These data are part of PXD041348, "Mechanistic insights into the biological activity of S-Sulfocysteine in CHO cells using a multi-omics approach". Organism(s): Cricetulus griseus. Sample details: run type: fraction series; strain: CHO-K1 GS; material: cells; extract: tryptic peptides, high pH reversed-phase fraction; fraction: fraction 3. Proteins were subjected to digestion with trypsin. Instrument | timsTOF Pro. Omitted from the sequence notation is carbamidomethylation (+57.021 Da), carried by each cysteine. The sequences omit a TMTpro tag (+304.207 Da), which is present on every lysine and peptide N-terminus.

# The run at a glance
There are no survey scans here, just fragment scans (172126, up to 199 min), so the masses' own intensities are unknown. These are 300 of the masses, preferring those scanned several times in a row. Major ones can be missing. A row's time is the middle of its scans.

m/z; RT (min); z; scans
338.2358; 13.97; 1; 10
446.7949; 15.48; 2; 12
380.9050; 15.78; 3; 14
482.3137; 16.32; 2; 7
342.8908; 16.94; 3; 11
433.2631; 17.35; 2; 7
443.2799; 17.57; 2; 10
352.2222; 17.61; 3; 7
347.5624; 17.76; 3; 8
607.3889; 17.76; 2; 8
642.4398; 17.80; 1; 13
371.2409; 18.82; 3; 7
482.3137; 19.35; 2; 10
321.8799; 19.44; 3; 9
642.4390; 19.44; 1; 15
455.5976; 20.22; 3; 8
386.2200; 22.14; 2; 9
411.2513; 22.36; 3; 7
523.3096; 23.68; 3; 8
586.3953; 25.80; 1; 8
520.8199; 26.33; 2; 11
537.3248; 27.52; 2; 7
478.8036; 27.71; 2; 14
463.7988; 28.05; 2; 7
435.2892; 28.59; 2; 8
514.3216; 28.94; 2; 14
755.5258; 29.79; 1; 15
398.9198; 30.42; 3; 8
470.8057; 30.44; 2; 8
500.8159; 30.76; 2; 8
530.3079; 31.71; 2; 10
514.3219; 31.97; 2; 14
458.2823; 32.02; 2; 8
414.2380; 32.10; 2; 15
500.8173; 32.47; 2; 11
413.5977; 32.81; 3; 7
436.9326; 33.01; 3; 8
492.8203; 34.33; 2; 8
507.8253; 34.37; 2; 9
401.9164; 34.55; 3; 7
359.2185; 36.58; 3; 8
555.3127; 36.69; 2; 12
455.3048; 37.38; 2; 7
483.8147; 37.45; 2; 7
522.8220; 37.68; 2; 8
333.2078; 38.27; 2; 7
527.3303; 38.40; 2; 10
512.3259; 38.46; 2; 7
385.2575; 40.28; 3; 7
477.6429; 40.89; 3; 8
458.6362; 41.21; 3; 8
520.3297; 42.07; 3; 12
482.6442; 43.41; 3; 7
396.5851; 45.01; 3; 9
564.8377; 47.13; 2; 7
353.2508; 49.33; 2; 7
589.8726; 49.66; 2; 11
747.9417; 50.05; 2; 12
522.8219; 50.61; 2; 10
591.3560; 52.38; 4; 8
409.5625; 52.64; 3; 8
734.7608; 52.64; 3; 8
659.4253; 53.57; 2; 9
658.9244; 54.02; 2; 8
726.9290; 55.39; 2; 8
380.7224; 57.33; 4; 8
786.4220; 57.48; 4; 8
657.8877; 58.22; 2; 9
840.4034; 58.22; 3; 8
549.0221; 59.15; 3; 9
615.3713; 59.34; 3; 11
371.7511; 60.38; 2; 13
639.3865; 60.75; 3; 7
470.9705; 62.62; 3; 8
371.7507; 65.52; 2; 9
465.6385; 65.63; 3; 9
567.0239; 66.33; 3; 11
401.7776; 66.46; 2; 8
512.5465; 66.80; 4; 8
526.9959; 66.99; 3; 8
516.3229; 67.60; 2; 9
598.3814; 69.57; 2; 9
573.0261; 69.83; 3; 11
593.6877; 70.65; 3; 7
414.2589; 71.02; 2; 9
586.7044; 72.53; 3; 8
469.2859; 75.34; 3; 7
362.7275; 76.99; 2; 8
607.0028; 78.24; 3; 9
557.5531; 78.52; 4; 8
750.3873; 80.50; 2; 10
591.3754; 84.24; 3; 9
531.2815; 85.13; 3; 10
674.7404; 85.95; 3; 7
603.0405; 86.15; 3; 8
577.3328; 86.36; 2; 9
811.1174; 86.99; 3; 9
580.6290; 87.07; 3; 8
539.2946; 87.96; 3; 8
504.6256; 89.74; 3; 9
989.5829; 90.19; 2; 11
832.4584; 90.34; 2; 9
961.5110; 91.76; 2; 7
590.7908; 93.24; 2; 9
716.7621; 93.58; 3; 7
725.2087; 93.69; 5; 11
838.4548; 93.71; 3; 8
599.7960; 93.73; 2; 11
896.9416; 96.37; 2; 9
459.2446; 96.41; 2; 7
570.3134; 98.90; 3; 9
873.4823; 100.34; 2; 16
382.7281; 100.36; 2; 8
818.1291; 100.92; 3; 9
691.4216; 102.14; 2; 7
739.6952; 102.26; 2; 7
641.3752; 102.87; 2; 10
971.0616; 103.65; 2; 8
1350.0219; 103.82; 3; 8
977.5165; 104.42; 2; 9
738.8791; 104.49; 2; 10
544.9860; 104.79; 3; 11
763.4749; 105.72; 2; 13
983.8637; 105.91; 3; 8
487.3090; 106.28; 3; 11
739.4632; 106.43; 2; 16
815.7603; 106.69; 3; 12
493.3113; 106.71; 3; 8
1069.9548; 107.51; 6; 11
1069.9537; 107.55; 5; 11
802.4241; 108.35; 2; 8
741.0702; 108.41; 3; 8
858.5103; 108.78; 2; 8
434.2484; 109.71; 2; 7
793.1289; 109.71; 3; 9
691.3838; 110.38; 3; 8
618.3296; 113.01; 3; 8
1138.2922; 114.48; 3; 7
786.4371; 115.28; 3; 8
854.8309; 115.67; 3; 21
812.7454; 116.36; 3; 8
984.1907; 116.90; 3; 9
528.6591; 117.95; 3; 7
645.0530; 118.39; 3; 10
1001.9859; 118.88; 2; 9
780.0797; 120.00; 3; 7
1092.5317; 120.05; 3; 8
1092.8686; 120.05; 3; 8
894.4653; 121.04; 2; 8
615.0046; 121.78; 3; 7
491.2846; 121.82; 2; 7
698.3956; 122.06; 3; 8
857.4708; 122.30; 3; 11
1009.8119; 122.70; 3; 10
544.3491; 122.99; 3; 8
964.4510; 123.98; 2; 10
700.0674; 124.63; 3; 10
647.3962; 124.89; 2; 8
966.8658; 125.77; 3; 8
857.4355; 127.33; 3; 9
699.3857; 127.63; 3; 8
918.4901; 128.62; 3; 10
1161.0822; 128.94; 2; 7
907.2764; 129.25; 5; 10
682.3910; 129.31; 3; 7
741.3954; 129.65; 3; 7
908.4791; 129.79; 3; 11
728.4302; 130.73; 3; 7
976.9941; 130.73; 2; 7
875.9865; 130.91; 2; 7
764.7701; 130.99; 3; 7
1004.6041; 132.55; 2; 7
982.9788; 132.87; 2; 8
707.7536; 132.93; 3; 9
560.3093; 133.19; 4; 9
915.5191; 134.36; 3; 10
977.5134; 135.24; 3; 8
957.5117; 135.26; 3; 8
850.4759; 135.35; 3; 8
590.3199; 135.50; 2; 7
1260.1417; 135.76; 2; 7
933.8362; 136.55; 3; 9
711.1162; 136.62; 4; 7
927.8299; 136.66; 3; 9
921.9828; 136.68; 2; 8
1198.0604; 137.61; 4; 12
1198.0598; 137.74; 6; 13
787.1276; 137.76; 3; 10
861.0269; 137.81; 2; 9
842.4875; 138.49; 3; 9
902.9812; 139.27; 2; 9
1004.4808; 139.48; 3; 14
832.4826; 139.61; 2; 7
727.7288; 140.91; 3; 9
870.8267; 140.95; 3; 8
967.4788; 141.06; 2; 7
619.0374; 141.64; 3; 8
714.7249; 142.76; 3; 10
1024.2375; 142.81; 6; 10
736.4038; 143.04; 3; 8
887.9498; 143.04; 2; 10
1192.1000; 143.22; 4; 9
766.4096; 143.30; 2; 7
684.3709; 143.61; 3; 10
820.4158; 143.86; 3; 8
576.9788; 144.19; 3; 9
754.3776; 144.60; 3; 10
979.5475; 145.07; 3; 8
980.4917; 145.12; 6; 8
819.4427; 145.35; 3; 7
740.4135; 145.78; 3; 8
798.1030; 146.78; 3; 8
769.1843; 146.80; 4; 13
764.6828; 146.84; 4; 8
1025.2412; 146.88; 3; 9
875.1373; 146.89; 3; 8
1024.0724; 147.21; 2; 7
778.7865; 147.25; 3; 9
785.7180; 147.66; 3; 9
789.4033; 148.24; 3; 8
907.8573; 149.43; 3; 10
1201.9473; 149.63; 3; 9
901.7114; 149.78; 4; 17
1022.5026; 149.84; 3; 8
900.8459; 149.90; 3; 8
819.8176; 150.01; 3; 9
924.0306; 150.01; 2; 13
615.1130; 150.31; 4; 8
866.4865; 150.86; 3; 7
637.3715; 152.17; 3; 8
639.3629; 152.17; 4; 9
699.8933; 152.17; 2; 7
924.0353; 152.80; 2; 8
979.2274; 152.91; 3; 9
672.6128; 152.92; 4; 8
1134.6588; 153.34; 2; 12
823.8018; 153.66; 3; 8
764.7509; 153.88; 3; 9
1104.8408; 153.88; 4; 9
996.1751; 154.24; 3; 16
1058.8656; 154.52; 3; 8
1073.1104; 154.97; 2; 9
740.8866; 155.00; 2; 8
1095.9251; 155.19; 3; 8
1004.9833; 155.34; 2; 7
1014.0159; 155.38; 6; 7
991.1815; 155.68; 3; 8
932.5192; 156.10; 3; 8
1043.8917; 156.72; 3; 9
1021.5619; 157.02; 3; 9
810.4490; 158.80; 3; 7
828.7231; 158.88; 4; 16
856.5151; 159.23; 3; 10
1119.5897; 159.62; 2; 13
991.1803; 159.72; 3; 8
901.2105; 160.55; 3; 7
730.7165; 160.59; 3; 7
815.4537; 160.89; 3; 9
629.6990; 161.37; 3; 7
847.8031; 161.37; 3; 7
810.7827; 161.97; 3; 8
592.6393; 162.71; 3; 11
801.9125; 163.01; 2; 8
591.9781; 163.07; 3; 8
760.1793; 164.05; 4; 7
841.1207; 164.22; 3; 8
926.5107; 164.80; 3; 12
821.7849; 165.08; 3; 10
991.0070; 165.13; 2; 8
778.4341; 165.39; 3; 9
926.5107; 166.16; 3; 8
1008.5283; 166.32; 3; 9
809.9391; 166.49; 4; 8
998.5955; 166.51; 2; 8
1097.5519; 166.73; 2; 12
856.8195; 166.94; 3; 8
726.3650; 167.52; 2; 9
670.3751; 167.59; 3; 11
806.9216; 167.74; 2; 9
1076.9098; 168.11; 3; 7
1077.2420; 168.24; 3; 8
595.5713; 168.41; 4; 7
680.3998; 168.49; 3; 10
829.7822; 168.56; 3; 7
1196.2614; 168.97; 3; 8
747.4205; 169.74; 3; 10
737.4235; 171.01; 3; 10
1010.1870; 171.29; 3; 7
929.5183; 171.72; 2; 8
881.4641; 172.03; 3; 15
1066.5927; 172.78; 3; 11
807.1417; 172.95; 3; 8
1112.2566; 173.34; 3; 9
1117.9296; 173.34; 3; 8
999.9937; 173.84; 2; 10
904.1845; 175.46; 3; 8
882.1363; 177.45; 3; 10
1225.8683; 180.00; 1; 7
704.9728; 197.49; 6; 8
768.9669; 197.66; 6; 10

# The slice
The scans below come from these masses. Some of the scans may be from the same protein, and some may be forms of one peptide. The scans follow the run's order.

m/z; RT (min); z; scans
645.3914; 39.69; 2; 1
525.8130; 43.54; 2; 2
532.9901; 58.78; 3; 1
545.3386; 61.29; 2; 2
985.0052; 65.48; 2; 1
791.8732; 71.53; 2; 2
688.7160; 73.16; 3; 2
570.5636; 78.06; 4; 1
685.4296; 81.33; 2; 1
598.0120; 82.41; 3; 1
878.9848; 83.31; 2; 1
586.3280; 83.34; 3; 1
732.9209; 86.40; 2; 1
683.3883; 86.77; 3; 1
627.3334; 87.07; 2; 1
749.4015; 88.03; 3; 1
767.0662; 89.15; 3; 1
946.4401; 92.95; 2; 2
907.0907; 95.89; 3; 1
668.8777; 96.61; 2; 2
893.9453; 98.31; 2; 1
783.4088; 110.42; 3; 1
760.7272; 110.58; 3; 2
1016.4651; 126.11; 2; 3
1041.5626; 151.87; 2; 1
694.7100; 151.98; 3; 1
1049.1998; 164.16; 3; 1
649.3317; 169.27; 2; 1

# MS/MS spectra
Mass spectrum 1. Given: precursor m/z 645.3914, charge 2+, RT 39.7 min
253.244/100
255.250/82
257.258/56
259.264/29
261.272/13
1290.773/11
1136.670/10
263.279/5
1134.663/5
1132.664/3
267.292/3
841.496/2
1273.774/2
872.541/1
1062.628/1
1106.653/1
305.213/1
ID: DNVARVRR
Estimated probability: 60%
Protein: Leukocyte receptor cluster (LRC) member 1 (LOC103163303, A0A3L7H547), if the peptide is right
Peak identities:
253.244/100 ?
255.250/82 ?
257.258/56 ?
259.264/29 ?
261.272/13 ?
1290.773/11 ?
1136.670/10 ?
263.279/5 ?
1134.663/5 ?
1132.664/3 ?
267.292/3 ?
841.496/2 ?
1273.774/2 ?
872.541/1 ?
1062.628/1 ?
1106.653/1 ?
305.213/1 whole tag

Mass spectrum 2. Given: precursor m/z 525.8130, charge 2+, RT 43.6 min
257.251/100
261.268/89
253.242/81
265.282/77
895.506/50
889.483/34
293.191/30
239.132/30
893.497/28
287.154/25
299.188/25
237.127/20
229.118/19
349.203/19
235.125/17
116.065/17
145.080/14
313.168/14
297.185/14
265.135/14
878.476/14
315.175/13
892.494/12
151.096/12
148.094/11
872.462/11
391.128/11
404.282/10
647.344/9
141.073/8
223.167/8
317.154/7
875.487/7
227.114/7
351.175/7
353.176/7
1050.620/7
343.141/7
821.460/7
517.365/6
ID: VISSANR
Estimated probability: 90%
Protein: Large ribosomal subunit protein uL2 (Rpl8, A0A8C2QD22)
Peak identities:
257.251/100 ?
261.268/89 ?
253.242/81 ?
265.282/77 ?
895.506/50 ?
889.483/34 ?
293.191/30 ?
239.132/30 ?
893.497/28 ?
287.154/25 ?
299.188/25 ?
237.127/20 ?
229.118/19 ?
349.203/19 ?
235.125/17 ?
116.065/17 ?
145.080/14 ?
313.168/14 ?
297.185/14 ?
265.135/14 ?
878.476/14 ?
315.175/13 y6-H2O++
892.494/12 ?
151.096/12 ?
148.094/11 ?
872.462/11 ?
391.128/11 ?
404.282/10 b1
647.344/9 y6
141.073/8 ?
223.167/8 ?
317.154/7 ?
875.487/7 ?
227.114/7 ?
351.175/7 ?
353.176/7 ?
1050.620/7 p
343.141/7 ?
821.460/7 ?
517.365/6 b2

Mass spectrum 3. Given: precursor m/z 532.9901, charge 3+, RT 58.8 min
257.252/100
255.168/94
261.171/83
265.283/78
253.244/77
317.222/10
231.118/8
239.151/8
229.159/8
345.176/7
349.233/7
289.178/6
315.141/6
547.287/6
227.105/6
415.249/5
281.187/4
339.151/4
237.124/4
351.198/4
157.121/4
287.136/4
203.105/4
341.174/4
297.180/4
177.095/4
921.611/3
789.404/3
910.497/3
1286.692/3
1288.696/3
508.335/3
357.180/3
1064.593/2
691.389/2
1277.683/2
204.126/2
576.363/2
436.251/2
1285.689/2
ID: KALETAAER
Estimated probability: 90%
Protein: Beta-ureidopropionase (Upb1, A0A9J7F841)
Peak identities:
257.252/100 ?
255.168/94 ?
261.171/83 ?
265.283/78 ?
253.244/77 ?
317.222/10 ?
231.118/8 ?
239.151/8 ?
229.159/8 ?
345.176/7 ?
349.233/7 ?
289.178/6 ?
315.141/6 ?
547.287/6 y5
227.105/6 ?
415.249/5 ?
281.187/4 ?
339.151/4 ?
237.124/4 ?
351.198/4 ?
157.121/4 ?
287.136/4 y2-NH3
203.105/4 ?
341.174/4 ?
297.180/4 ?
177.095/4 ?
921.611/3 ?
789.404/3 y7
910.497/3 ?
1286.692/3 ?
1288.696/3 ?
508.335/3 ?
357.180/3 ?
1064.593/2 ?
691.389/2 ?
1277.683/2 ?
204.126/2 ?
576.363/2 b5++
436.251/2 ?
1285.689/2 ?

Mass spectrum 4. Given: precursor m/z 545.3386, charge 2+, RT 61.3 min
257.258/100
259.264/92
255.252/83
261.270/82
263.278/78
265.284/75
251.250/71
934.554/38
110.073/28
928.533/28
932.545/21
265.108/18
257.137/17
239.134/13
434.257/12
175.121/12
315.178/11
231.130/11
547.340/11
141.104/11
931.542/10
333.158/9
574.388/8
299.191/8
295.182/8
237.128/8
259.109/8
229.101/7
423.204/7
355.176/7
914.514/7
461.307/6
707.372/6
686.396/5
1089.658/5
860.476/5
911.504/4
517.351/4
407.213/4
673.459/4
ID: VGLVQNR
Estimated probability: 90%
Protein: Beta-ureidopropionase (Upb1, A0A9J7F841)
Peak identities:
257.258/100 ?
259.264/92 ?
255.252/83 ?
261.270/82 ?
263.278/78 ?
265.284/75 ?
251.250/71 ?
934.554/38 ?
110.073/28 ?
928.533/28 ?
932.545/21 ?
265.108/18 ?
257.137/17 ?
239.134/13 ?
434.257/12 ?
175.121/12 y1
315.178/11 ?
231.130/11 ?
547.340/11 ?
141.104/11 ?
931.542/10 ?
333.158/9 ?
574.388/8 b3
299.191/8 ?
295.182/8 ?
237.128/8 ?
259.109/8 ?
229.101/7 ?
423.204/7 ?
355.176/7 ?
914.514/7 ?
461.307/6 b2
707.372/6 ?
686.396/5 y6
1089.658/5 ?
860.476/5 ?
911.504/4 ?
517.351/4 ?
407.213/4 ?
673.459/4 b4

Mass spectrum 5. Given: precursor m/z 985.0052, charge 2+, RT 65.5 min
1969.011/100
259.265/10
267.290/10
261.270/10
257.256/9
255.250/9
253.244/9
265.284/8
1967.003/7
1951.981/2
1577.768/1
ID: SPSGPVCTCPNGK
Estimated probability: 60%
Protein: Prolow-density lipoprotein receptor-related protein 1 (Lrp1, A0A8C2LX46), if the peptide is right
Peak identities:
1969.011/100 p
259.265/10 ?
267.290/10 ?
261.270/10 ?
257.256/9 ?
255.250/9 ?
253.244/9 ?
265.284/8 ?
1967.003/7 ?
1951.981/2 ?
1577.768/1 y12

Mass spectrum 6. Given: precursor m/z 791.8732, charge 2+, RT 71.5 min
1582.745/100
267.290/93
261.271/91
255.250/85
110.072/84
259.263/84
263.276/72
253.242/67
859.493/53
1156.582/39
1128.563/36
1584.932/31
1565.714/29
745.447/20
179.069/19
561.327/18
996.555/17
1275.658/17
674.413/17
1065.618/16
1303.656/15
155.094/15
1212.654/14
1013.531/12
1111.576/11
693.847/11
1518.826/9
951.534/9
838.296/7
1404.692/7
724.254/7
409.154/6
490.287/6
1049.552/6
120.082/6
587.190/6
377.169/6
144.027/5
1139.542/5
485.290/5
ID: NAAIANHCFTC
Estimated probability: 99%
Protein: Beta-ureidopropionase (Upb1, A0A9J7F841)
Peak identities:
1582.745/100 p
267.290/93 ?
261.271/91 ?
255.250/85 ?
110.072/84 imm. H
259.263/84 ?
263.276/72 ?
253.242/67 ?
859.493/53 b6
1156.582/39 b8
1128.563/36 ?
1584.932/31 ?
1565.714/29 ?
745.447/20 b5
179.069/19 ?
561.327/18 b3
996.555/17 b7
1275.658/17 a9
674.413/17 b4
1065.618/16 ?
1303.656/15 b9
155.094/15 ?
1212.654/14 ?
1013.531/12 ?
1111.576/11 ?
693.847/11 b10-H2O++
1518.826/9 ?
951.534/9 ?
838.296/7 y6
1404.692/7 b10
724.254/7 y5
409.154/6 y3-H2O
490.287/6 b2
1049.552/6 ?
120.082/6 imm. F
587.190/6 y4
377.169/6 ?
144.027/5 ?
1139.542/5 b8-NH3
485.290/5 ?

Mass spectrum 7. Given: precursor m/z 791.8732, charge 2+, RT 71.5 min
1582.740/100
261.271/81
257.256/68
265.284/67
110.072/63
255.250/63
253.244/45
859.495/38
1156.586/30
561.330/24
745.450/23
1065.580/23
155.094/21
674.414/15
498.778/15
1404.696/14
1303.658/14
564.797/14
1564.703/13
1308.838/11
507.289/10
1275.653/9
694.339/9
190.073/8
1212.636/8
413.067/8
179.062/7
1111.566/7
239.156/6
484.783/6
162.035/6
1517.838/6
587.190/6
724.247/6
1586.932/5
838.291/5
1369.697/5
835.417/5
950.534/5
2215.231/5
Same precursor as scan 6 and at about the same time. Recurring here: that scan's b5, b6, b8, b9, b10, y4, y5 and y6.
ID: NAAIANHCFTC
Estimated probability: 99%
Protein: Beta-ureidopropionase (Upb1, A0A9J7F841)
Peak identities:
1582.740/100 p
261.271/81 ?
257.256/68 ?
265.284/67 ?
110.072/63 imm. H
255.250/63 ?
253.244/45 ?
859.495/38 b6
1156.586/30 b8
561.330/24 b3
745.450/23 b5
1065.580/23 ?
155.094/21 ?
674.414/15 b4
498.778/15 b7++
1404.696/14 b10
1303.658/14 b9
564.797/14 ?
1564.703/13 ?
1308.838/11 ?
507.289/10 ?
1275.653/9 a9
694.339/9 b10-NH3++
190.073/8 ?
1212.636/8 ?
413.067/8 ?
179.062/7 ?
1111.566/7 ?
239.156/6 ?
484.783/6 ?
162.035/6 ?
1517.838/6 ?
587.190/6 y4
724.247/6 y5
1586.932/5 ?
838.291/5 y6
1369.697/5 ?
835.417/5 ?
950.534/5 ?
2215.231/5 ?

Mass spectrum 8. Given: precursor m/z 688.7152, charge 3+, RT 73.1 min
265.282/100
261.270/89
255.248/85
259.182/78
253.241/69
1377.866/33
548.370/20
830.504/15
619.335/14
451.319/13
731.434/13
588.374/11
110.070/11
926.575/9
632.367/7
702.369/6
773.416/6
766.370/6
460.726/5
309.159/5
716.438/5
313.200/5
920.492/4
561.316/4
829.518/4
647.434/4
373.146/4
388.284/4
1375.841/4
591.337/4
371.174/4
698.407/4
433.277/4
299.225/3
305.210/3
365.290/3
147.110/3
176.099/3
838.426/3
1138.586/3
ID: QGEM[Oxidation]ATISPLQHK
Estimated probability: 90%
Protein: Inositol-3-phosphate synthase 1 (Isyna1, A0A061IMX3)
Peak identities:
265.282/100 ?
261.270/89 ?
255.248/85 ?
259.182/78 ?
253.241/69 ?
1377.866/33 ?
548.370/20 ?
830.504/15 ?
619.335/14 b3
451.319/13 y1
731.434/13 ?
588.374/11 y2
110.070/11 imm. H
926.575/9 y5
632.367/7 ?
702.369/6 b4-CH4SO
773.416/6 ?
766.370/6 b4
460.726/5 ?
309.159/5 ?
716.438/5 y3
313.200/5 ?
920.492/4 ?
561.316/4 ?
829.518/4 y4
647.434/4 ?
373.146/4 ?
388.284/4 ?
1375.841/4 ?
591.337/4 a3
371.174/4 ?
698.407/4 ?
433.277/4 b1
299.225/3 ?
305.210/3 ?
365.290/3 ?
147.110/3 ?
176.099/3 ?
838.426/3 ?
1138.586/3 b8

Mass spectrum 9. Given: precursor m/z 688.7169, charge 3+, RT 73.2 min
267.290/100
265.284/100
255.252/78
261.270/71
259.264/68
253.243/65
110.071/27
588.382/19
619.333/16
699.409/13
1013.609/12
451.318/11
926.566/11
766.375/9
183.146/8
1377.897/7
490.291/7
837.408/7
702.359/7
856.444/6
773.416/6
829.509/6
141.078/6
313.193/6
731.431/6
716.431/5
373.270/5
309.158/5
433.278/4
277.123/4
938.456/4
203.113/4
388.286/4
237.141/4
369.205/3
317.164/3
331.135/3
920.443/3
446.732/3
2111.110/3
The same precursor as scan 8 and at about the same time. Recurring here: that scan's b1, b3, b4, y1, y2, y3, y4 and y5.
ID: QGEM[Oxidation]ATISPLQHK
Estimated probability: 99%
Protein: Inositol-3-phosphate synthase 1 (Isyna1, A0A061IMX3)
Peak identities:
267.290/100 ?
265.284/100 ?
255.252/78 ?
261.270/71 ?
259.264/68 ?
253.243/65 ?
110.071/27 imm. H
588.382/19 y2
619.333/16 b3
699.409/13 y3-NH3
1013.609/12 y6
451.318/11 y1
926.566/11 y5
766.375/9 b4
183.146/8 ?
1377.897/7 ?
490.291/7 b2
837.408/7 b5
702.359/7 ?
856.444/6 ?
773.416/6 ?
829.509/6 y4
141.078/6 ?
313.193/6 ?
731.431/6 ?
716.431/5 y3
373.270/5 ?
309.158/5 ?
433.278/4 b1
277.123/4 ?
938.456/4 b6
203.113/4 ?
388.286/4 ?
237.141/4 ?
369.205/3 ?
317.164/3 ?
331.135/3 ?
920.443/3 b6-H2O
446.732/3 ?
2111.110/3 ?

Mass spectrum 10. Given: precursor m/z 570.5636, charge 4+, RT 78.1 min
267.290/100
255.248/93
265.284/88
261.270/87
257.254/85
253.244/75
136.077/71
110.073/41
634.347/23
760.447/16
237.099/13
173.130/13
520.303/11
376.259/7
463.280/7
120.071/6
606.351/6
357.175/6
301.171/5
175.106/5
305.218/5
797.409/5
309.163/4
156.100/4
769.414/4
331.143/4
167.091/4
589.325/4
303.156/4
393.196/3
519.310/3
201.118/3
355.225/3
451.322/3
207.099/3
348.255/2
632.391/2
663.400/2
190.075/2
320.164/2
ID: ASGNYATVISHNPET[Dehydrated]K
Estimated probability: 50%
Alternatives: ASGNYATVISHNPE[Dehydrated]TK, 20%
The fragments leave the site open.
Protein: Large ribosomal subunit protein uL2 (Rpl8, A0A8C2QD22), if the peptide is right
Peak identities (first sequence):
267.290/100 ?
255.248/93 ?
265.284/88 ?
261.270/87 ?
257.254/85 ?
253.244/75 ?
136.077/71 imm. Y
110.073/41 imm. H
634.347/23 b4
760.447/16 y4
237.099/13 ?
173.130/13 ?
520.303/11 b3
376.259/7 b1
463.280/7 b2
120.071/6 ?
606.351/6 a4
357.175/6 ?
301.171/5 ?
175.106/5 ?
305.218/5 ?
797.409/5 b5
309.163/4 ?
156.100/4 ?
769.414/4 a5
331.143/4 ?
167.091/4 ?
589.325/4 ?
303.156/4 ?
393.196/3 ?
519.310/3 ?
201.118/3 ?
355.225/3 ?
451.322/3 y1
207.099/3 ?
348.255/2 a1
632.391/2 ?
663.400/2 y3
190.075/2 ?
320.164/2 ?

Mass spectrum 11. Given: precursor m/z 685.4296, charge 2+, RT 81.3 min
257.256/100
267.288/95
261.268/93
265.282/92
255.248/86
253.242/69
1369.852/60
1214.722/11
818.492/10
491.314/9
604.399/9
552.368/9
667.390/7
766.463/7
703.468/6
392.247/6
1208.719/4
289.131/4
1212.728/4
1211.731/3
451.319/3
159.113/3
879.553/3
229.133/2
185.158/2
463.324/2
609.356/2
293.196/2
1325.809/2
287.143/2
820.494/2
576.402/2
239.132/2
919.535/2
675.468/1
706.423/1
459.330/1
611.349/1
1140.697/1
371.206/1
ID: SVIVDTK
Estimated probability: 90%
Protein: Prolow-density lipoprotein receptor-related protein 1 (Lrp1, A0A8C2LX46)
Peak identities:
257.256/100 ?
267.288/95 ?
261.268/93 ?
265.282/92 ?
255.248/86 ?
253.242/69 ?
1369.852/60 p
1214.722/11 ?
818.492/10 b5
491.314/9 b2
604.399/9 b3
552.368/9 y2
667.390/7 y3
766.463/7 y4
703.468/6 b4
392.247/6 b1
1208.719/4 ?
289.131/4 ?
1212.728/4 ?
1211.731/3 ?
451.319/3 y1
159.113/3 ?
879.553/3 y5
229.133/2 ?
185.158/2 ?
463.324/2 a2
609.356/2 ?
293.196/2 ?
1325.809/2 ?
287.143/2 ?
820.494/2 ?
576.402/2 a3
239.132/2 ?
919.535/2 b6
675.468/1 a4
706.423/1 ?
459.330/1 ?
611.349/1 ?
1140.697/1 ?
371.206/1 ?

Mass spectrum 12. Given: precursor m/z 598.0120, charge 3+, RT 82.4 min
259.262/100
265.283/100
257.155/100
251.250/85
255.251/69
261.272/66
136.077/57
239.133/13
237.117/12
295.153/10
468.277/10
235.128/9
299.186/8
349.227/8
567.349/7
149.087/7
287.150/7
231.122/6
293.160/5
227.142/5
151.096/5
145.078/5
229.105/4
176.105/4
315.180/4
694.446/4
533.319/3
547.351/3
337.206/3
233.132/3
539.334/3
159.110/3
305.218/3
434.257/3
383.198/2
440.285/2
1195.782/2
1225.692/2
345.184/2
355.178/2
ID: YVPYVGDSKR
Estimated probability: 90%
Protein: Inositol-3-phosphate synthase 1 (Isyna1, A0A061IMX3)
Peak identities:
259.262/100 ?
265.283/100 ?
257.155/100 ?
251.250/85 ?
255.251/69 ?
261.272/66 ?
136.077/57 imm. Y
239.133/13 ?
237.117/12 ?
295.153/10 ?
468.277/10 b1
235.128/9 ?
299.186/8 ?
349.227/8 ?
567.349/7 b2
149.087/7 ?
287.150/7 ?
231.122/6 ?
293.160/5 ?
227.142/5 ?
151.096/5 ?
145.078/5 ?
229.105/4 ?
176.105/4 ?
315.180/4 ?
694.446/4 y3
533.319/3 ?
547.351/3 ?
337.206/3 ?
233.132/3 ?
539.334/3 ?
159.110/3 ?
305.218/3 ?
434.257/3 ?
383.198/2 ?
440.285/2 a1
1195.782/2 ?
1225.692/2 y8
345.184/2 ?
355.178/2 ?

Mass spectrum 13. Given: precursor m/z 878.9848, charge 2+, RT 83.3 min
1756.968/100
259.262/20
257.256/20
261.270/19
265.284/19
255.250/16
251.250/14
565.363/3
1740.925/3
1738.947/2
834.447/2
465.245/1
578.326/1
ID: CLQGACVVNK
Estimated probability: 90%
Protein: Prolow-density lipoprotein receptor-related protein 1 (Lrp1, A0A8C2LX46)
Peak identities:
1756.968/100 p
259.262/20 ?
257.256/20 ?
261.270/19 ?
265.284/19 ?
255.250/16 ?
251.250/14 ?
565.363/3 y2
1740.925/3 ?
1738.947/2 ?
834.447/2 b5
465.245/1 b1
578.326/1 b2

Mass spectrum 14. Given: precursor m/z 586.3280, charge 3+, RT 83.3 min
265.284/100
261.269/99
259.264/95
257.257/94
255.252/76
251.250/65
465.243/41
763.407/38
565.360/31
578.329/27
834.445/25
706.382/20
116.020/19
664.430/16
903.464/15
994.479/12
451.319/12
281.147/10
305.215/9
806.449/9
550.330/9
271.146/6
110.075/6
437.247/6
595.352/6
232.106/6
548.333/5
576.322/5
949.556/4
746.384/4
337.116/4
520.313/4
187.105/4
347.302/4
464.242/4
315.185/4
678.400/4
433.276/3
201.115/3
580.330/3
Same neutral mass as scan 13, in a different charge state and at about the same time. The peaks in common include scan 13's b1, b2, b5 and y2.
ID: CLQGACVVNK
Estimated probability: 99%
Protein: Prolow-density lipoprotein receptor-related protein 1 (Lrp1, A0A8C2LX46)
Peak identities:
265.284/100 ?
261.269/99 ?
259.264/95 ?
257.257/94 ?
255.252/76 ?
251.250/65 ?
465.243/41 b1
763.407/38 b4
565.360/31 y2
578.329/27 b2
834.445/25 b5
706.382/20 b3
116.020/19 ?
664.430/16 y3
903.464/15 ?
994.479/12 b6
451.319/12 y1
281.147/10 ?
305.215/9 whole tag
806.449/9 a5
550.330/9 a2
271.146/6 ?
110.075/6 ?
437.247/6 a1
595.352/6 ?
232.106/6 ?
548.333/5 y2-NH3
576.322/5 ?
949.556/4 ?
746.384/4 b4-NH3
337.116/4 ?
520.313/4 ?
187.105/4 ?
347.302/4 ?
464.242/4 ?
315.185/4 ?
678.400/4 a3
433.276/3 ?
201.115/3 ?
580.330/3 p-H2O+++

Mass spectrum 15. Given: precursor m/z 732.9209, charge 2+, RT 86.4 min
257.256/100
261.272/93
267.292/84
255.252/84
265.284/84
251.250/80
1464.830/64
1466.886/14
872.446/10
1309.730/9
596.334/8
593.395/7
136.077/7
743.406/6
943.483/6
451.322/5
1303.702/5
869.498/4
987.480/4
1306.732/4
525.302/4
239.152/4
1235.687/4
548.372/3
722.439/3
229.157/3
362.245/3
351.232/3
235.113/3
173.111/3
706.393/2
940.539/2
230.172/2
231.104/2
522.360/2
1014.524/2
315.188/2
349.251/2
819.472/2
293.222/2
ID: GYAFEAAK
Estimated probability: 90%
Protein: Beta-ureidopropionase (Upb1, A0A9J7F841)
Peak identities:
257.256/100 ?
261.272/93 ?
267.292/84 ?
255.252/84 ?
265.284/84 ?
251.250/80 ?
1464.830/64 p
1466.886/14 ?
872.446/10 b5
1309.730/9 ?
596.334/8 b3
593.395/7 y3
136.077/7 imm. Y
743.406/6 b4
943.483/6 b6
451.322/5 y1
1303.702/5 ?
869.498/4 y5
987.480/4 ?
1306.732/4 ?
525.302/4 b2
239.152/4 ?
1235.687/4 ?
548.372/3 ?
722.439/3 y4
229.157/3 ?
362.245/3 ?
351.232/3 ?
235.113/3 ?
173.111/3 ?
706.393/2 ?
940.539/2 y6
230.172/2 ?
231.104/2 ?
522.360/2 y2
1014.524/2 b7
315.188/2 ?
349.251/2 ?
819.472/2 ?
293.222/2 ?

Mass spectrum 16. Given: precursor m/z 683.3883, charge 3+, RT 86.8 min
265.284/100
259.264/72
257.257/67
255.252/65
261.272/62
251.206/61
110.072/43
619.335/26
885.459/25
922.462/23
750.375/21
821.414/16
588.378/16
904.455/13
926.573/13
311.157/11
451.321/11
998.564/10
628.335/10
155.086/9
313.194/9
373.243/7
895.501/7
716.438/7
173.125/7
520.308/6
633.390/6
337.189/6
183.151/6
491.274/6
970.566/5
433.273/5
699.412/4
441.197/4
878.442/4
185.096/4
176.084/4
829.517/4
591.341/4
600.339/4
Compared with scan 8, this peptide measures about 15.98 Da lighter. Recurring here: that scan's b1, b3, y1, y2, y3, y4 and y5. Moved by the same mass: scan 8's b4 to 750.375.
ID: QGEMATISPLQHK
Estimated probability: 99%
Protein: Inositol-3-phosphate synthase 1 (Isyna1, A0A061IMX3)
Peak identities:
265.284/100 ?
259.264/72 ?
257.257/67 ?
255.252/65 ?
261.272/62 ?
251.206/61 ?
110.072/43 imm. H
619.335/26 b3
885.459/25 ?
922.462/23 b6
750.375/21 b4
821.414/16 b5
588.378/16 y2
904.455/13 b6-H2O
926.573/13 y5
311.157/11 ?
451.321/11 y1
998.564/10 ?
628.335/10 ?
155.086/9 ?
313.194/9 ?
373.243/7 ?
895.501/7 ?
716.438/7 y3
173.125/7 ?
520.308/6 ?
633.390/6 ?
337.189/6 ?
183.151/6 ?
491.274/6 ?
970.566/5 ?
433.273/5 b1
699.412/4 y3-NH3
441.197/4 ?
878.442/4 ?
185.096/4 ?
176.084/4 ?
829.517/4 y4
591.341/4 a3
600.339/4 ?

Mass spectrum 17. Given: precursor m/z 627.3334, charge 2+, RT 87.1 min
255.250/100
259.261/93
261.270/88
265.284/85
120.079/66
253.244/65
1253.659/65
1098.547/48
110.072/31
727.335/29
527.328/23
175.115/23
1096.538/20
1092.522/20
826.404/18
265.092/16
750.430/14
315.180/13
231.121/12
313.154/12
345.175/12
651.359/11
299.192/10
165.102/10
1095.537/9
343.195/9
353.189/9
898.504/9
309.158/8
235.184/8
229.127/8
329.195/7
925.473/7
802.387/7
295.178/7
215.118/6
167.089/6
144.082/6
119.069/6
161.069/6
ID: FCDVVPGR
Estimated probability: 99%
Protein: Inositol-3-phosphate synthase 1 (Isyna1, A0A061IMX3)
Peak identities:
255.250/100 ?
259.261/93 ?
261.270/88 ?
265.284/85 ?
120.079/66 imm. F
253.244/65 ?
1253.659/65 p
1098.547/48 ?
110.072/31 ?
727.335/29 b3
527.328/23 y5
175.115/23 ?
1096.538/20 ?
1092.522/20 ?
826.404/18 b4
265.092/16 ?
750.430/14 ?
315.180/13 ?
231.121/12 ?
313.154/12 ?
345.175/12 ?
651.359/11 ?
299.192/10 ?
165.102/10 ?
1095.537/9 ?
343.195/9 ?
353.189/9 ?
898.504/9 ?
309.158/8 ?
235.184/8 ?
229.127/8 ?
329.195/7 y3
925.473/7 b5
802.387/7 y7
295.178/7 ?
215.118/6 ?
167.089/6 ?
144.082/6 ?
119.069/6 ?
161.069/6 ?

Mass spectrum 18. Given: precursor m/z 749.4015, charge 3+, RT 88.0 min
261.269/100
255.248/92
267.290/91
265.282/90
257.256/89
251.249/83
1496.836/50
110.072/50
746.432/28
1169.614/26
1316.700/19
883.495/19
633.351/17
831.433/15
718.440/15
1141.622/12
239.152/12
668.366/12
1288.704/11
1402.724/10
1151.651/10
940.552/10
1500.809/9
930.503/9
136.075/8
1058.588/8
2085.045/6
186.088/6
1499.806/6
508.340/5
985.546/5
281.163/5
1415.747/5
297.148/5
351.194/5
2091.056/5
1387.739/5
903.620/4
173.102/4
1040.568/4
ID: AAEGIHTGQFVYCGK
Estimated probability: 99%
Protein: Large ribosomal subunit protein uL2 (Rpl8, A0A8C2QD22)
Peak identities:
261.269/100 ?
255.248/92 ?
267.290/91 ?
265.282/90 ?
257.256/89 ?
251.249/83 ?
1496.836/50 ?
110.072/50 imm. H
746.432/28 b5
1169.614/26 b9
1316.700/19 b10
883.495/19 b6
633.351/17 b4
831.433/15 y4
718.440/15 a5
1141.622/12 a9
239.152/12 ?
668.366/12 y3
1288.704/11 ?
1402.724/10 ?
1151.651/10 ?
940.552/10 ?
1500.809/9 ?
930.503/9 y5
136.075/8 imm. Y
1058.588/8 ?
2085.045/6 ?
186.088/6 ?
1499.806/6 ?
508.340/5 y2
985.546/5 ?
281.163/5 ?
1415.747/5 b11
297.148/5 ?
351.194/5 ?
2091.056/5 ?
1387.739/5 ?
903.620/4 ?
173.102/4 ?
1040.568/4 ?

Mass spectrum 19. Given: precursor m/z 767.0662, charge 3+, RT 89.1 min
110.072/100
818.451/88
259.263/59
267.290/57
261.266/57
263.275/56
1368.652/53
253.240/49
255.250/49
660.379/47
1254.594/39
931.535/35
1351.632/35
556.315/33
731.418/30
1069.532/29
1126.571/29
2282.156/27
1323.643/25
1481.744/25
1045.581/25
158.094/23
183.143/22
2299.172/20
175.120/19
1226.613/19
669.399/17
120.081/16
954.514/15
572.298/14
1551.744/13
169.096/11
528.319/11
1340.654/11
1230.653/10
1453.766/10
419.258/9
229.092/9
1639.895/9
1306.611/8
ID: NHLGNNDGQNLSAPLQFR
Estimated probability: 99%
Protein: Inositol-3-phosphate synthase 1 (Isyna1, A0A061IMX3)
Peak identities:
110.072/100 imm. H
818.451/88 y7
259.263/59 ?
267.290/57 ?
261.266/57 ?
263.275/56 ?
1368.652/53 b10
253.240/49 ?
255.250/49 ?
660.379/47 y5
1254.594/39 b9
931.535/35 y8
1351.632/35 b10-NH3
556.315/33 b2
731.418/30 y6
1069.532/29 b7
1126.571/29 b8
2282.156/27 ?
1323.643/25 ?
1481.744/25 b11
1045.581/25 y9
158.094/23 y1-NH3
183.143/22 ?
2299.172/20 p
175.120/19 y1
1226.613/19 a9
669.399/17 b3
120.081/16 imm. F
954.514/15 b6
572.298/14 ?
1551.744/13 b12-NH3
169.096/11 int AP
528.319/11 a2
1340.654/11 a10
1230.653/10 y11
1453.766/10 ?
419.258/9 b1
229.092/9 int NN
1639.895/9 ?
1306.611/8 ?

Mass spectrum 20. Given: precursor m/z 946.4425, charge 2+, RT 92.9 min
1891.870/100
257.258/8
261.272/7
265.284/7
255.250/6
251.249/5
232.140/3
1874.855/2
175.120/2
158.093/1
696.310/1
ID: CACPTNFYLGGDGR
Estimated probability: 60%
Protein: Prolow-density lipoprotein receptor-related protein 1 (Lrp1, A0A8C2LX46), if the peptide is right
Peak identities:
1891.870/100 p
257.258/8 ?
261.272/7 ?
265.284/7 ?
255.250/6 ?
251.249/5 ?
232.140/3 y2
1874.855/2 ?
175.120/2 y1
158.093/1 y1-NH3
696.310/1 b3

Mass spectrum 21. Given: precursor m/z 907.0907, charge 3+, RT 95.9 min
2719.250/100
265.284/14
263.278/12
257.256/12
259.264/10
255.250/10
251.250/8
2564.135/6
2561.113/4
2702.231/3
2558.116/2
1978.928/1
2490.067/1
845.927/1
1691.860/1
ID: YTGDKCELDQCWGYCR
Estimated probability: 60%
Protein: Prolow-density lipoprotein receptor-related protein 1 (Lrp1, A0A8C2LX46), if the peptide is right
Peak identities:
2719.250/100 p
265.284/14 ?
263.278/12 ?
257.256/12 ?
259.264/10 ?
255.250/10 ?
251.250/8 ?
2564.135/6 ?
2561.113/4 ?
2702.231/3 ?
2558.116/2 ?
1978.928/1 b11
2490.067/1 ?
845.927/1 b9++
1691.860/1 ?

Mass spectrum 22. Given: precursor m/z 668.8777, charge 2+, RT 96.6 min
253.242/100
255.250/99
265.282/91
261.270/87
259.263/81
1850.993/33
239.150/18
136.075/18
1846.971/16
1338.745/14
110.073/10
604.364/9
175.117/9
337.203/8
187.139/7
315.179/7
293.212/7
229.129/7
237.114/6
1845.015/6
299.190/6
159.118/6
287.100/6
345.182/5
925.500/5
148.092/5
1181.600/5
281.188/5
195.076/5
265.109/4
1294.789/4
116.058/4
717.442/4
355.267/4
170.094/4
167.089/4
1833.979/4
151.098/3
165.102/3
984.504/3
ID: no peptide assigned

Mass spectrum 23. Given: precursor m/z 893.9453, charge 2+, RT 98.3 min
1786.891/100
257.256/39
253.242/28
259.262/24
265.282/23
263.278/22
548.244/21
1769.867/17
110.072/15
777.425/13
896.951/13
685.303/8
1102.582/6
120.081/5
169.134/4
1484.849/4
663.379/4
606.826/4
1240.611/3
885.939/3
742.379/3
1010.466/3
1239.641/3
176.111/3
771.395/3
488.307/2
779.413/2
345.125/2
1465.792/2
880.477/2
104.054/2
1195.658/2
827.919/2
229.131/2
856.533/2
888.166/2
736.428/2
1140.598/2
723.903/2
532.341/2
ID: GVAMNPVEHPFGGGN
Estimated probability: 99%
Protein: Large ribosomal subunit protein uL2 (Rpl8, A0A8C2QD22)
Peak identities:
1786.891/100 p
257.256/39 ?
253.242/28 ?
259.262/24 ?
265.282/23 ?
263.278/22 ?
548.244/21 y6
1769.867/17 ?
110.072/15 imm. H
777.425/13 b5
896.951/13 ?
685.303/8 y7
1102.582/6 b8
120.081/5 imm. F
169.134/4 ?
1484.849/4 ?
663.379/4 b4
606.826/4 ?
1240.611/3 ?
885.939/3 ?
742.379/3 b11++
1010.466/3 y10
1239.641/3 b9
176.111/3 ?
771.395/3 ?
488.307/2 ?
779.413/2 ?
345.125/2 ?
1465.792/2 ?
880.477/2 ?
104.054/2 imm. M
1195.658/2 ?
827.919/2 b14++
229.131/2 ?
856.533/2 ?
888.166/2 ?
736.428/2 ?
1140.598/2 ?
723.903/2 ?
532.341/2 b3

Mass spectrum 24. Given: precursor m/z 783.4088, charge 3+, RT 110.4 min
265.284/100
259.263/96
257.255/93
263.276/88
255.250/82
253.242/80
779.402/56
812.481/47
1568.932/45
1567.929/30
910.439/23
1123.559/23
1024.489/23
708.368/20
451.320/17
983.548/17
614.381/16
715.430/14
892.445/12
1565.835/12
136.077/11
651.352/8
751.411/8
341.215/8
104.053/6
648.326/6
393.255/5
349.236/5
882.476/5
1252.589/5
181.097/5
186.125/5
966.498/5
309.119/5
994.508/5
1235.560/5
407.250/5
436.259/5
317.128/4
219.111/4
ID: MTNGAMNVEIGNPTYK
Estimated probability: 99%
Protein: Prolow-density lipoprotein receptor-related protein 1 (Lrp1, A0A8C2LX46)
Peak identities:
265.284/100 ?
259.263/96 ?
257.255/93 ?
263.276/88 ?
255.250/82 ?
253.242/80 ?
779.402/56 b5
812.481/47 y4
1568.932/45 ?
1567.929/30 ?
910.439/23 b6
1123.559/23 b8
1024.489/23 b7
708.368/20 b4
451.320/17 y1
983.548/17 y6
614.381/16 y2
715.430/14 y3
892.445/12 b6-H2O
1565.835/12 ?
136.077/11 imm. Y
651.352/8 b3
751.411/8 a5
341.215/8 ?
104.053/6 imm. M
648.326/6 ?
393.255/5 ?
349.236/5 ?
882.476/5 ?
1252.589/5 b9
181.097/5 ?
186.125/5 ?
966.498/5 ?
309.119/5 ?
994.508/5 ?
1235.560/5 b9-NH3
407.250/5 ?
436.259/5 b1
317.128/4 int AMN
219.111/4 ?

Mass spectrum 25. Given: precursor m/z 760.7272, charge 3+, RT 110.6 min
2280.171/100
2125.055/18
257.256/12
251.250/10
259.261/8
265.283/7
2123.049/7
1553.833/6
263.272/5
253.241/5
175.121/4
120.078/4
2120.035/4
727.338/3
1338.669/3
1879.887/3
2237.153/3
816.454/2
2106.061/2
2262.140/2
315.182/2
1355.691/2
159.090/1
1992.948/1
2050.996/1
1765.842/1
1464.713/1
Relative to scan 17, the neutral mass is about 1026.51 Da heavier. Recurring here: scan 17's b3. Moved by the same mass: scan 17's y3 to 1355.691 (y12 here), y5 to 1553.833 (y14 here).
ID: FCDVVPGRNDTAENLLR
Estimated probability: 90%
Protein: Inositol-3-phosphate synthase 1 (Isyna1, A0A061IMX3)
Peak identities:
2280.171/100 p
2125.055/18 ?
257.256/12 ?
251.250/10 ?
259.261/8 ?
265.283/7 ?
2123.049/7 ?
1553.833/6 y14
263.272/5 ?
253.241/5 ?
175.121/4 y1
120.078/4 imm. F
2120.035/4 ?
727.338/3 b3
1338.669/3 y12-NH3
1879.887/3 b14
2237.153/3 ?
816.454/2 y7
2106.061/2 b16
2262.140/2 ?
315.182/2 ?
1355.691/2 y12
159.090/1 ?
1992.948/1 b15
2050.996/1 ?
1765.842/1 b13
1464.713/1 b10

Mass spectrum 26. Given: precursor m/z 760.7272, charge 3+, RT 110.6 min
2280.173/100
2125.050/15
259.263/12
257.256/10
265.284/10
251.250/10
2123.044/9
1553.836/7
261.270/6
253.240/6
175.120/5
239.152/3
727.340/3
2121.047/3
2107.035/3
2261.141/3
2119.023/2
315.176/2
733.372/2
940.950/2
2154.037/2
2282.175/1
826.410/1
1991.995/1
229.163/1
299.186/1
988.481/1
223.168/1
Same precursor as scan 25 and at about the same time. The peaks in common include scan 25's b3, y1 and y14.
ID: FCDVVPGRNDTAENLLR
Estimated probability: 60%
Protein: Inositol-3-phosphate synthase 1 (Isyna1, A0A061IMX3), if the peptide is right
Peak identities:
2280.173/100 p
2125.050/15 ?
259.263/12 ?
257.256/10 ?
265.284/10 ?
251.250/10 ?
2123.044/9 ?
1553.836/7 y14
261.270/6 ?
253.240/6 ?
175.120/5 y1
239.152/3 ?
727.340/3 b3
2121.047/3 ?
2107.035/3 ?
2261.141/3 ?
2119.023/2 ?
315.176/2 ?
733.372/2 ?
940.950/2 ?
2154.037/2 ?
2282.175/1 ?
826.410/1 b4
1991.995/1 ?
229.163/1 ?
299.186/1 ?
988.481/1 b15-NH3++
223.168/1 ?

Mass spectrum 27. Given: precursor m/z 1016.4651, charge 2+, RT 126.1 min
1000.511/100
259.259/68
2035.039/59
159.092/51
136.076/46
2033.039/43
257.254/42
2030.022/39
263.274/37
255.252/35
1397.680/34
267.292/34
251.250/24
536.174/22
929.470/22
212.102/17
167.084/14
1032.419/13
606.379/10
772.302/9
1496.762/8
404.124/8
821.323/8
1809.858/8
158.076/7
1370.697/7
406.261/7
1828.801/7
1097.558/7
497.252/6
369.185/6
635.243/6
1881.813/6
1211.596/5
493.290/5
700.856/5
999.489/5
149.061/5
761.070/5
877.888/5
ID: TSLCYAPNWVCDGAN
Estimated probability: 99%
Protein: Prolow-density lipoprotein receptor-related protein 1 (Lrp1, A0A8C2LX46)
Peak identities:
1000.511/100 b6
259.259/68 ?
2035.039/59 ?
159.092/51 imm. W
136.076/46 imm. Y
2033.039/43 ?
257.254/42 ?
2030.022/39 ?
263.274/37 ?
255.252/35 ?
1397.680/34 b9
267.292/34 ?
251.250/24 ?
536.174/22 y5
929.470/22 b5
212.102/17 int PN
167.084/14 ?
1032.419/13 y9
606.379/10 b3
772.302/9 int PNWVCD
1496.762/8 b10
404.124/8 int CDGA
821.323/8 y7
1809.858/8 ?
158.076/7 ?
1370.697/7 ?
406.261/7 b1
1828.801/7 ?
1097.558/7 b7
497.252/6 int PNWV
369.185/6 ?
635.243/6 y6
1881.813/6 ?
1211.596/5 b8
493.290/5 b2
700.856/5 ?
999.489/5 ?
149.061/5 ?
761.070/5 ?
877.888/5 ?

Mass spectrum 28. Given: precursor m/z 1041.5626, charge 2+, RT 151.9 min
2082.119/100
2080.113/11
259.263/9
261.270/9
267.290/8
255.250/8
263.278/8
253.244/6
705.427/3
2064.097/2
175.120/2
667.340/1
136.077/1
ID: ITWPNGLTLDYVTER
Estimated probability: 60%
Protein: Prolow-density lipoprotein receptor-related protein 1 (Lrp1, A0A8C2LX46), if the peptide is right
Peak identities:
2082.119/100 p
2080.113/11 ?
259.263/9 ?
261.270/9 ?
267.290/8 ?
255.250/8 ?
263.278/8 ?
253.244/6 ?
705.427/3 b3
2064.097/2 ?
175.120/2 y1
667.340/1 y5
136.077/1 imm. Y

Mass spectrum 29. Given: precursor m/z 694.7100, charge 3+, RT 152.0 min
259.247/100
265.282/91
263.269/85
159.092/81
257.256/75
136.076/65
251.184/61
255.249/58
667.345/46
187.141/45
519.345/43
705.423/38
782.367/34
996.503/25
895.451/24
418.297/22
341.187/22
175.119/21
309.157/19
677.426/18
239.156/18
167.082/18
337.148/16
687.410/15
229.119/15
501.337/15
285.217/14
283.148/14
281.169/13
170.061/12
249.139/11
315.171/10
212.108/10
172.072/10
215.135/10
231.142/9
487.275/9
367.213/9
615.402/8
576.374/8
ID: ITWPNGLTLDYVTER
Estimated probability: 99%
Protein: Prolow-density lipoprotein receptor-related protein 1 (Lrp1, A0A8C2LX46)
Peak identities:
259.247/100 ?
265.282/91 ?
263.269/85 ?
159.092/81 imm. W
257.256/75 ?
136.076/65 imm. Y
251.184/61 ?
255.249/58 ?
667.345/46 y5
187.141/45 ?
519.345/43 b2
705.423/38 b3
782.367/34 y6
996.503/25 y8
895.451/24 y7
418.297/22 b1
341.187/22 ?
175.119/21 y1
309.157/19 ?
677.426/18 a3
239.156/18 ?
167.082/18 ?
337.148/16 ?
687.410/15 b3-H2O
229.119/15 ?
501.337/15 b2-H2O
285.217/14 ?
283.148/14 ?
281.169/13 ?
170.061/12 ?
249.139/11 ?
315.171/10 ?
212.108/10 ?
172.072/10 ?
215.135/10 ?
231.142/9 ?
487.275/9 ?
367.213/9 ?
615.402/8 ?
576.374/8 ?

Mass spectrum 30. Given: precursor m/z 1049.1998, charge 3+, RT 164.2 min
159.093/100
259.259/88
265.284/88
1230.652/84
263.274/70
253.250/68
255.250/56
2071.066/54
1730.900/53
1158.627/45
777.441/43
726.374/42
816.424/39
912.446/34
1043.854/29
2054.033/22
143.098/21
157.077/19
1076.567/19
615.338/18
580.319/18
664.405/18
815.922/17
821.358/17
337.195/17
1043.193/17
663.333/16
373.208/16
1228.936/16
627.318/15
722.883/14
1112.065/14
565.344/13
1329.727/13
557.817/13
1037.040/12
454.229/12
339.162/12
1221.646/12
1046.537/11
ID: TGLSNPDGLAVDWVGGNLYWCDK
Estimated probability: 90%
Protein: Prolow-density lipoprotein receptor-related protein 1 (Lrp1, A0A8C2LX46)
Peak identities:
159.093/100 imm. W
259.259/88 ?
265.284/88 ?
1230.652/84 b10
263.274/70 ?
253.250/68 ?
255.250/56 ?
2071.066/54 b18
1730.900/53 ?
1158.627/45 ?
777.441/43 b5
726.374/42 y3
816.424/39 ?
912.446/34 y4
1043.854/29 ?
2054.033/22 b18-NH3
143.098/21 ?
157.077/19 ?
1076.567/19 ?
615.338/18 ?
580.319/18 ?
664.405/18 ?
815.922/17 ?
821.358/17 ?
337.195/17 ?
1043.193/17 p-H2O+++
663.333/16 ?
373.208/16 ?
1228.936/16 ?
627.318/15 ?
722.883/14 ?
1112.065/14 ?
565.344/13 ?
1329.727/13 b11
557.817/13 ?
1037.040/12 ?
454.229/12 int PDGLA
339.162/12 ?
1221.646/12 ?
1046.537/11 b8

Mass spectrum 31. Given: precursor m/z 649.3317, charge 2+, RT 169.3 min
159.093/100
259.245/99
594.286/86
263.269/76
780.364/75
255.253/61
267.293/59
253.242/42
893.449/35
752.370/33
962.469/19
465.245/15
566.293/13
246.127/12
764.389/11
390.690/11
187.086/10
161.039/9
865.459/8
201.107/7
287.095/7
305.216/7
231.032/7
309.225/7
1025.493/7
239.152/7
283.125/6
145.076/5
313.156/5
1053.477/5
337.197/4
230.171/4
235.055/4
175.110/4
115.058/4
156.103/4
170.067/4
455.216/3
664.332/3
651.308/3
ID: CEWLCLL
Estimated probability: 95%
Protein: Prolow-density lipoprotein receptor-related protein 1 (Lrp1, A0A8C2LX46)
Peak identities:
159.093/100 imm. W
259.245/99 ?
594.286/86 b2
263.269/76 ?
780.364/75 b3
255.253/61 ?
267.293/59 ?
253.242/42 ?
893.449/35 b4
752.370/33 a3
962.469/19 ?
465.245/15 b1
566.293/13 a2
246.127/12 ?
764.389/11 ?
390.690/11 ?
187.086/10 ?
161.039/9 ?
865.459/8 a4
201.107/7 ?
287.095/7 ?
305.216/7 whole tag
231.032/7 ?
309.225/7 ?
1025.493/7 ?
239.152/7 ?
283.125/6 ?
145.076/5 ?
313.156/5 ?
1053.477/5 b5
337.197/4 ?
230.171/4 ?
235.055/4 ?
175.110/4 ?
115.058/4 ?
156.103/4 ?
170.067/4 ?
455.216/3 ?
664.332/3 ?
651.308/3 ?

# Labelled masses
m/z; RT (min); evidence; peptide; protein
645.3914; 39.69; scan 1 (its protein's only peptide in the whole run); DNVARVRR (uncertain); Leukocyte receptor cluster (LRC) member 1 (A0A3L7H547), if the peptide is right (rests on one peptide)
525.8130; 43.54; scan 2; VISSANR; Rpl8
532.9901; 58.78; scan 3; KALETAAER; Upb1
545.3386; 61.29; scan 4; VGLVQNR; Upb1
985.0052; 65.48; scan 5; SPSGPVCTCPNGK (uncertain); Lrp1, if the peptide is right
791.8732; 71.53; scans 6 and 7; NAAIANHCFTC; Upb1
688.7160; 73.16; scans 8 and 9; QGEM[Oxidation]ATISPLQHK; Isyna1
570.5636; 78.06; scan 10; ASGNYATVISHNPET[Dehydrated]K (uncertain); Rpl8, if the peptide is right
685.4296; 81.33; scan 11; SVIVDTK; Lrp1
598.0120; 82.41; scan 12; YVPYVGDSKR; Isyna1
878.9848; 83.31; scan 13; CLQGACVVNK; Lrp1
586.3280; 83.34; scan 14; CLQGACVVNK; Lrp1
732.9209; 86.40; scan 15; GYAFEAAK; Upb1
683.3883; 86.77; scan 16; QGEMATISPLQHK; Isyna1
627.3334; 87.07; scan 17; FCDVVPGR; Isyna1
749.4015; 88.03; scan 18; AAEGIHTGQFVYCGK; Rpl8
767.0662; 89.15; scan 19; NHLGNNDGQNLSAPLQFR; Isyna1
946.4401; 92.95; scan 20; CACPTNFYLGGDGR (uncertain); Lrp1, if the peptide is right
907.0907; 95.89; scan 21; YTGDKCELDQCWGYCR (uncertain); Lrp1, if the peptide is right
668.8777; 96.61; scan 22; unknown; -
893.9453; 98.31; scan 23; GVAMNPVEHPFGGGN; Rpl8
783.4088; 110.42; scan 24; MTNGAMNVEIGNPTYK; Lrp1
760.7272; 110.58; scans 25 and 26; FCDVVPGRNDTAENLLR; Isyna1
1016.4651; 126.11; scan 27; TSLCYAPNWVCDGAN; Lrp1
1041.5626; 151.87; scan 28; ITWPNGLTLDYVTER (uncertain); Lrp1, if the peptide is right
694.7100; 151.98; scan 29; ITWPNGLTLDYVTER; Lrp1
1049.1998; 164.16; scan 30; TGLSNPDGLAVDWVGGNLYWCDK; Lrp1
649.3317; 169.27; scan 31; CEWLCLL; Lrp1

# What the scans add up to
- Scans 2, 18 and 23: 3 peptides of Large ribosomal subunit protein uL2 (Rpl8, A0A8C2QD22). These scans cover residues 78-92, 157-163 and 208-222 of its 264 residues. Scan 10 may belong here too.
- Scans 3, 4, 6, 7 and 15: 4 peptides of Beta-ureidopropionase (Upb1, A0A9J7F841). These scans cover residues 42-50, 56-63, 74-80 and 274-284 of its 408 residues.
- Scans 8, 9, 12, 16, 17, 19 and 25: 5 peptides of Inositol-3-phosphate synthase 1 (Isyna1, A0A061IMX3). These scans cover residues 234-250, 333-350, 385-394 and 517-529 of its 558 residues. Scan 26 may belong here too.
- Scans 11, 13, 14, 24, 27, 29, 30 and 31: 7 peptides of Prolow-density lipoprotein receptor-related protein 1 (Lrp1, A0A8C2LX46). These scans cover residues 2663-2677, 3099-3121, 3181-3202, 4156-4162, 4347-4356 and 4459-4474 of its 4544 residues. Scans 5, 20, 21 and 28 may belong here too.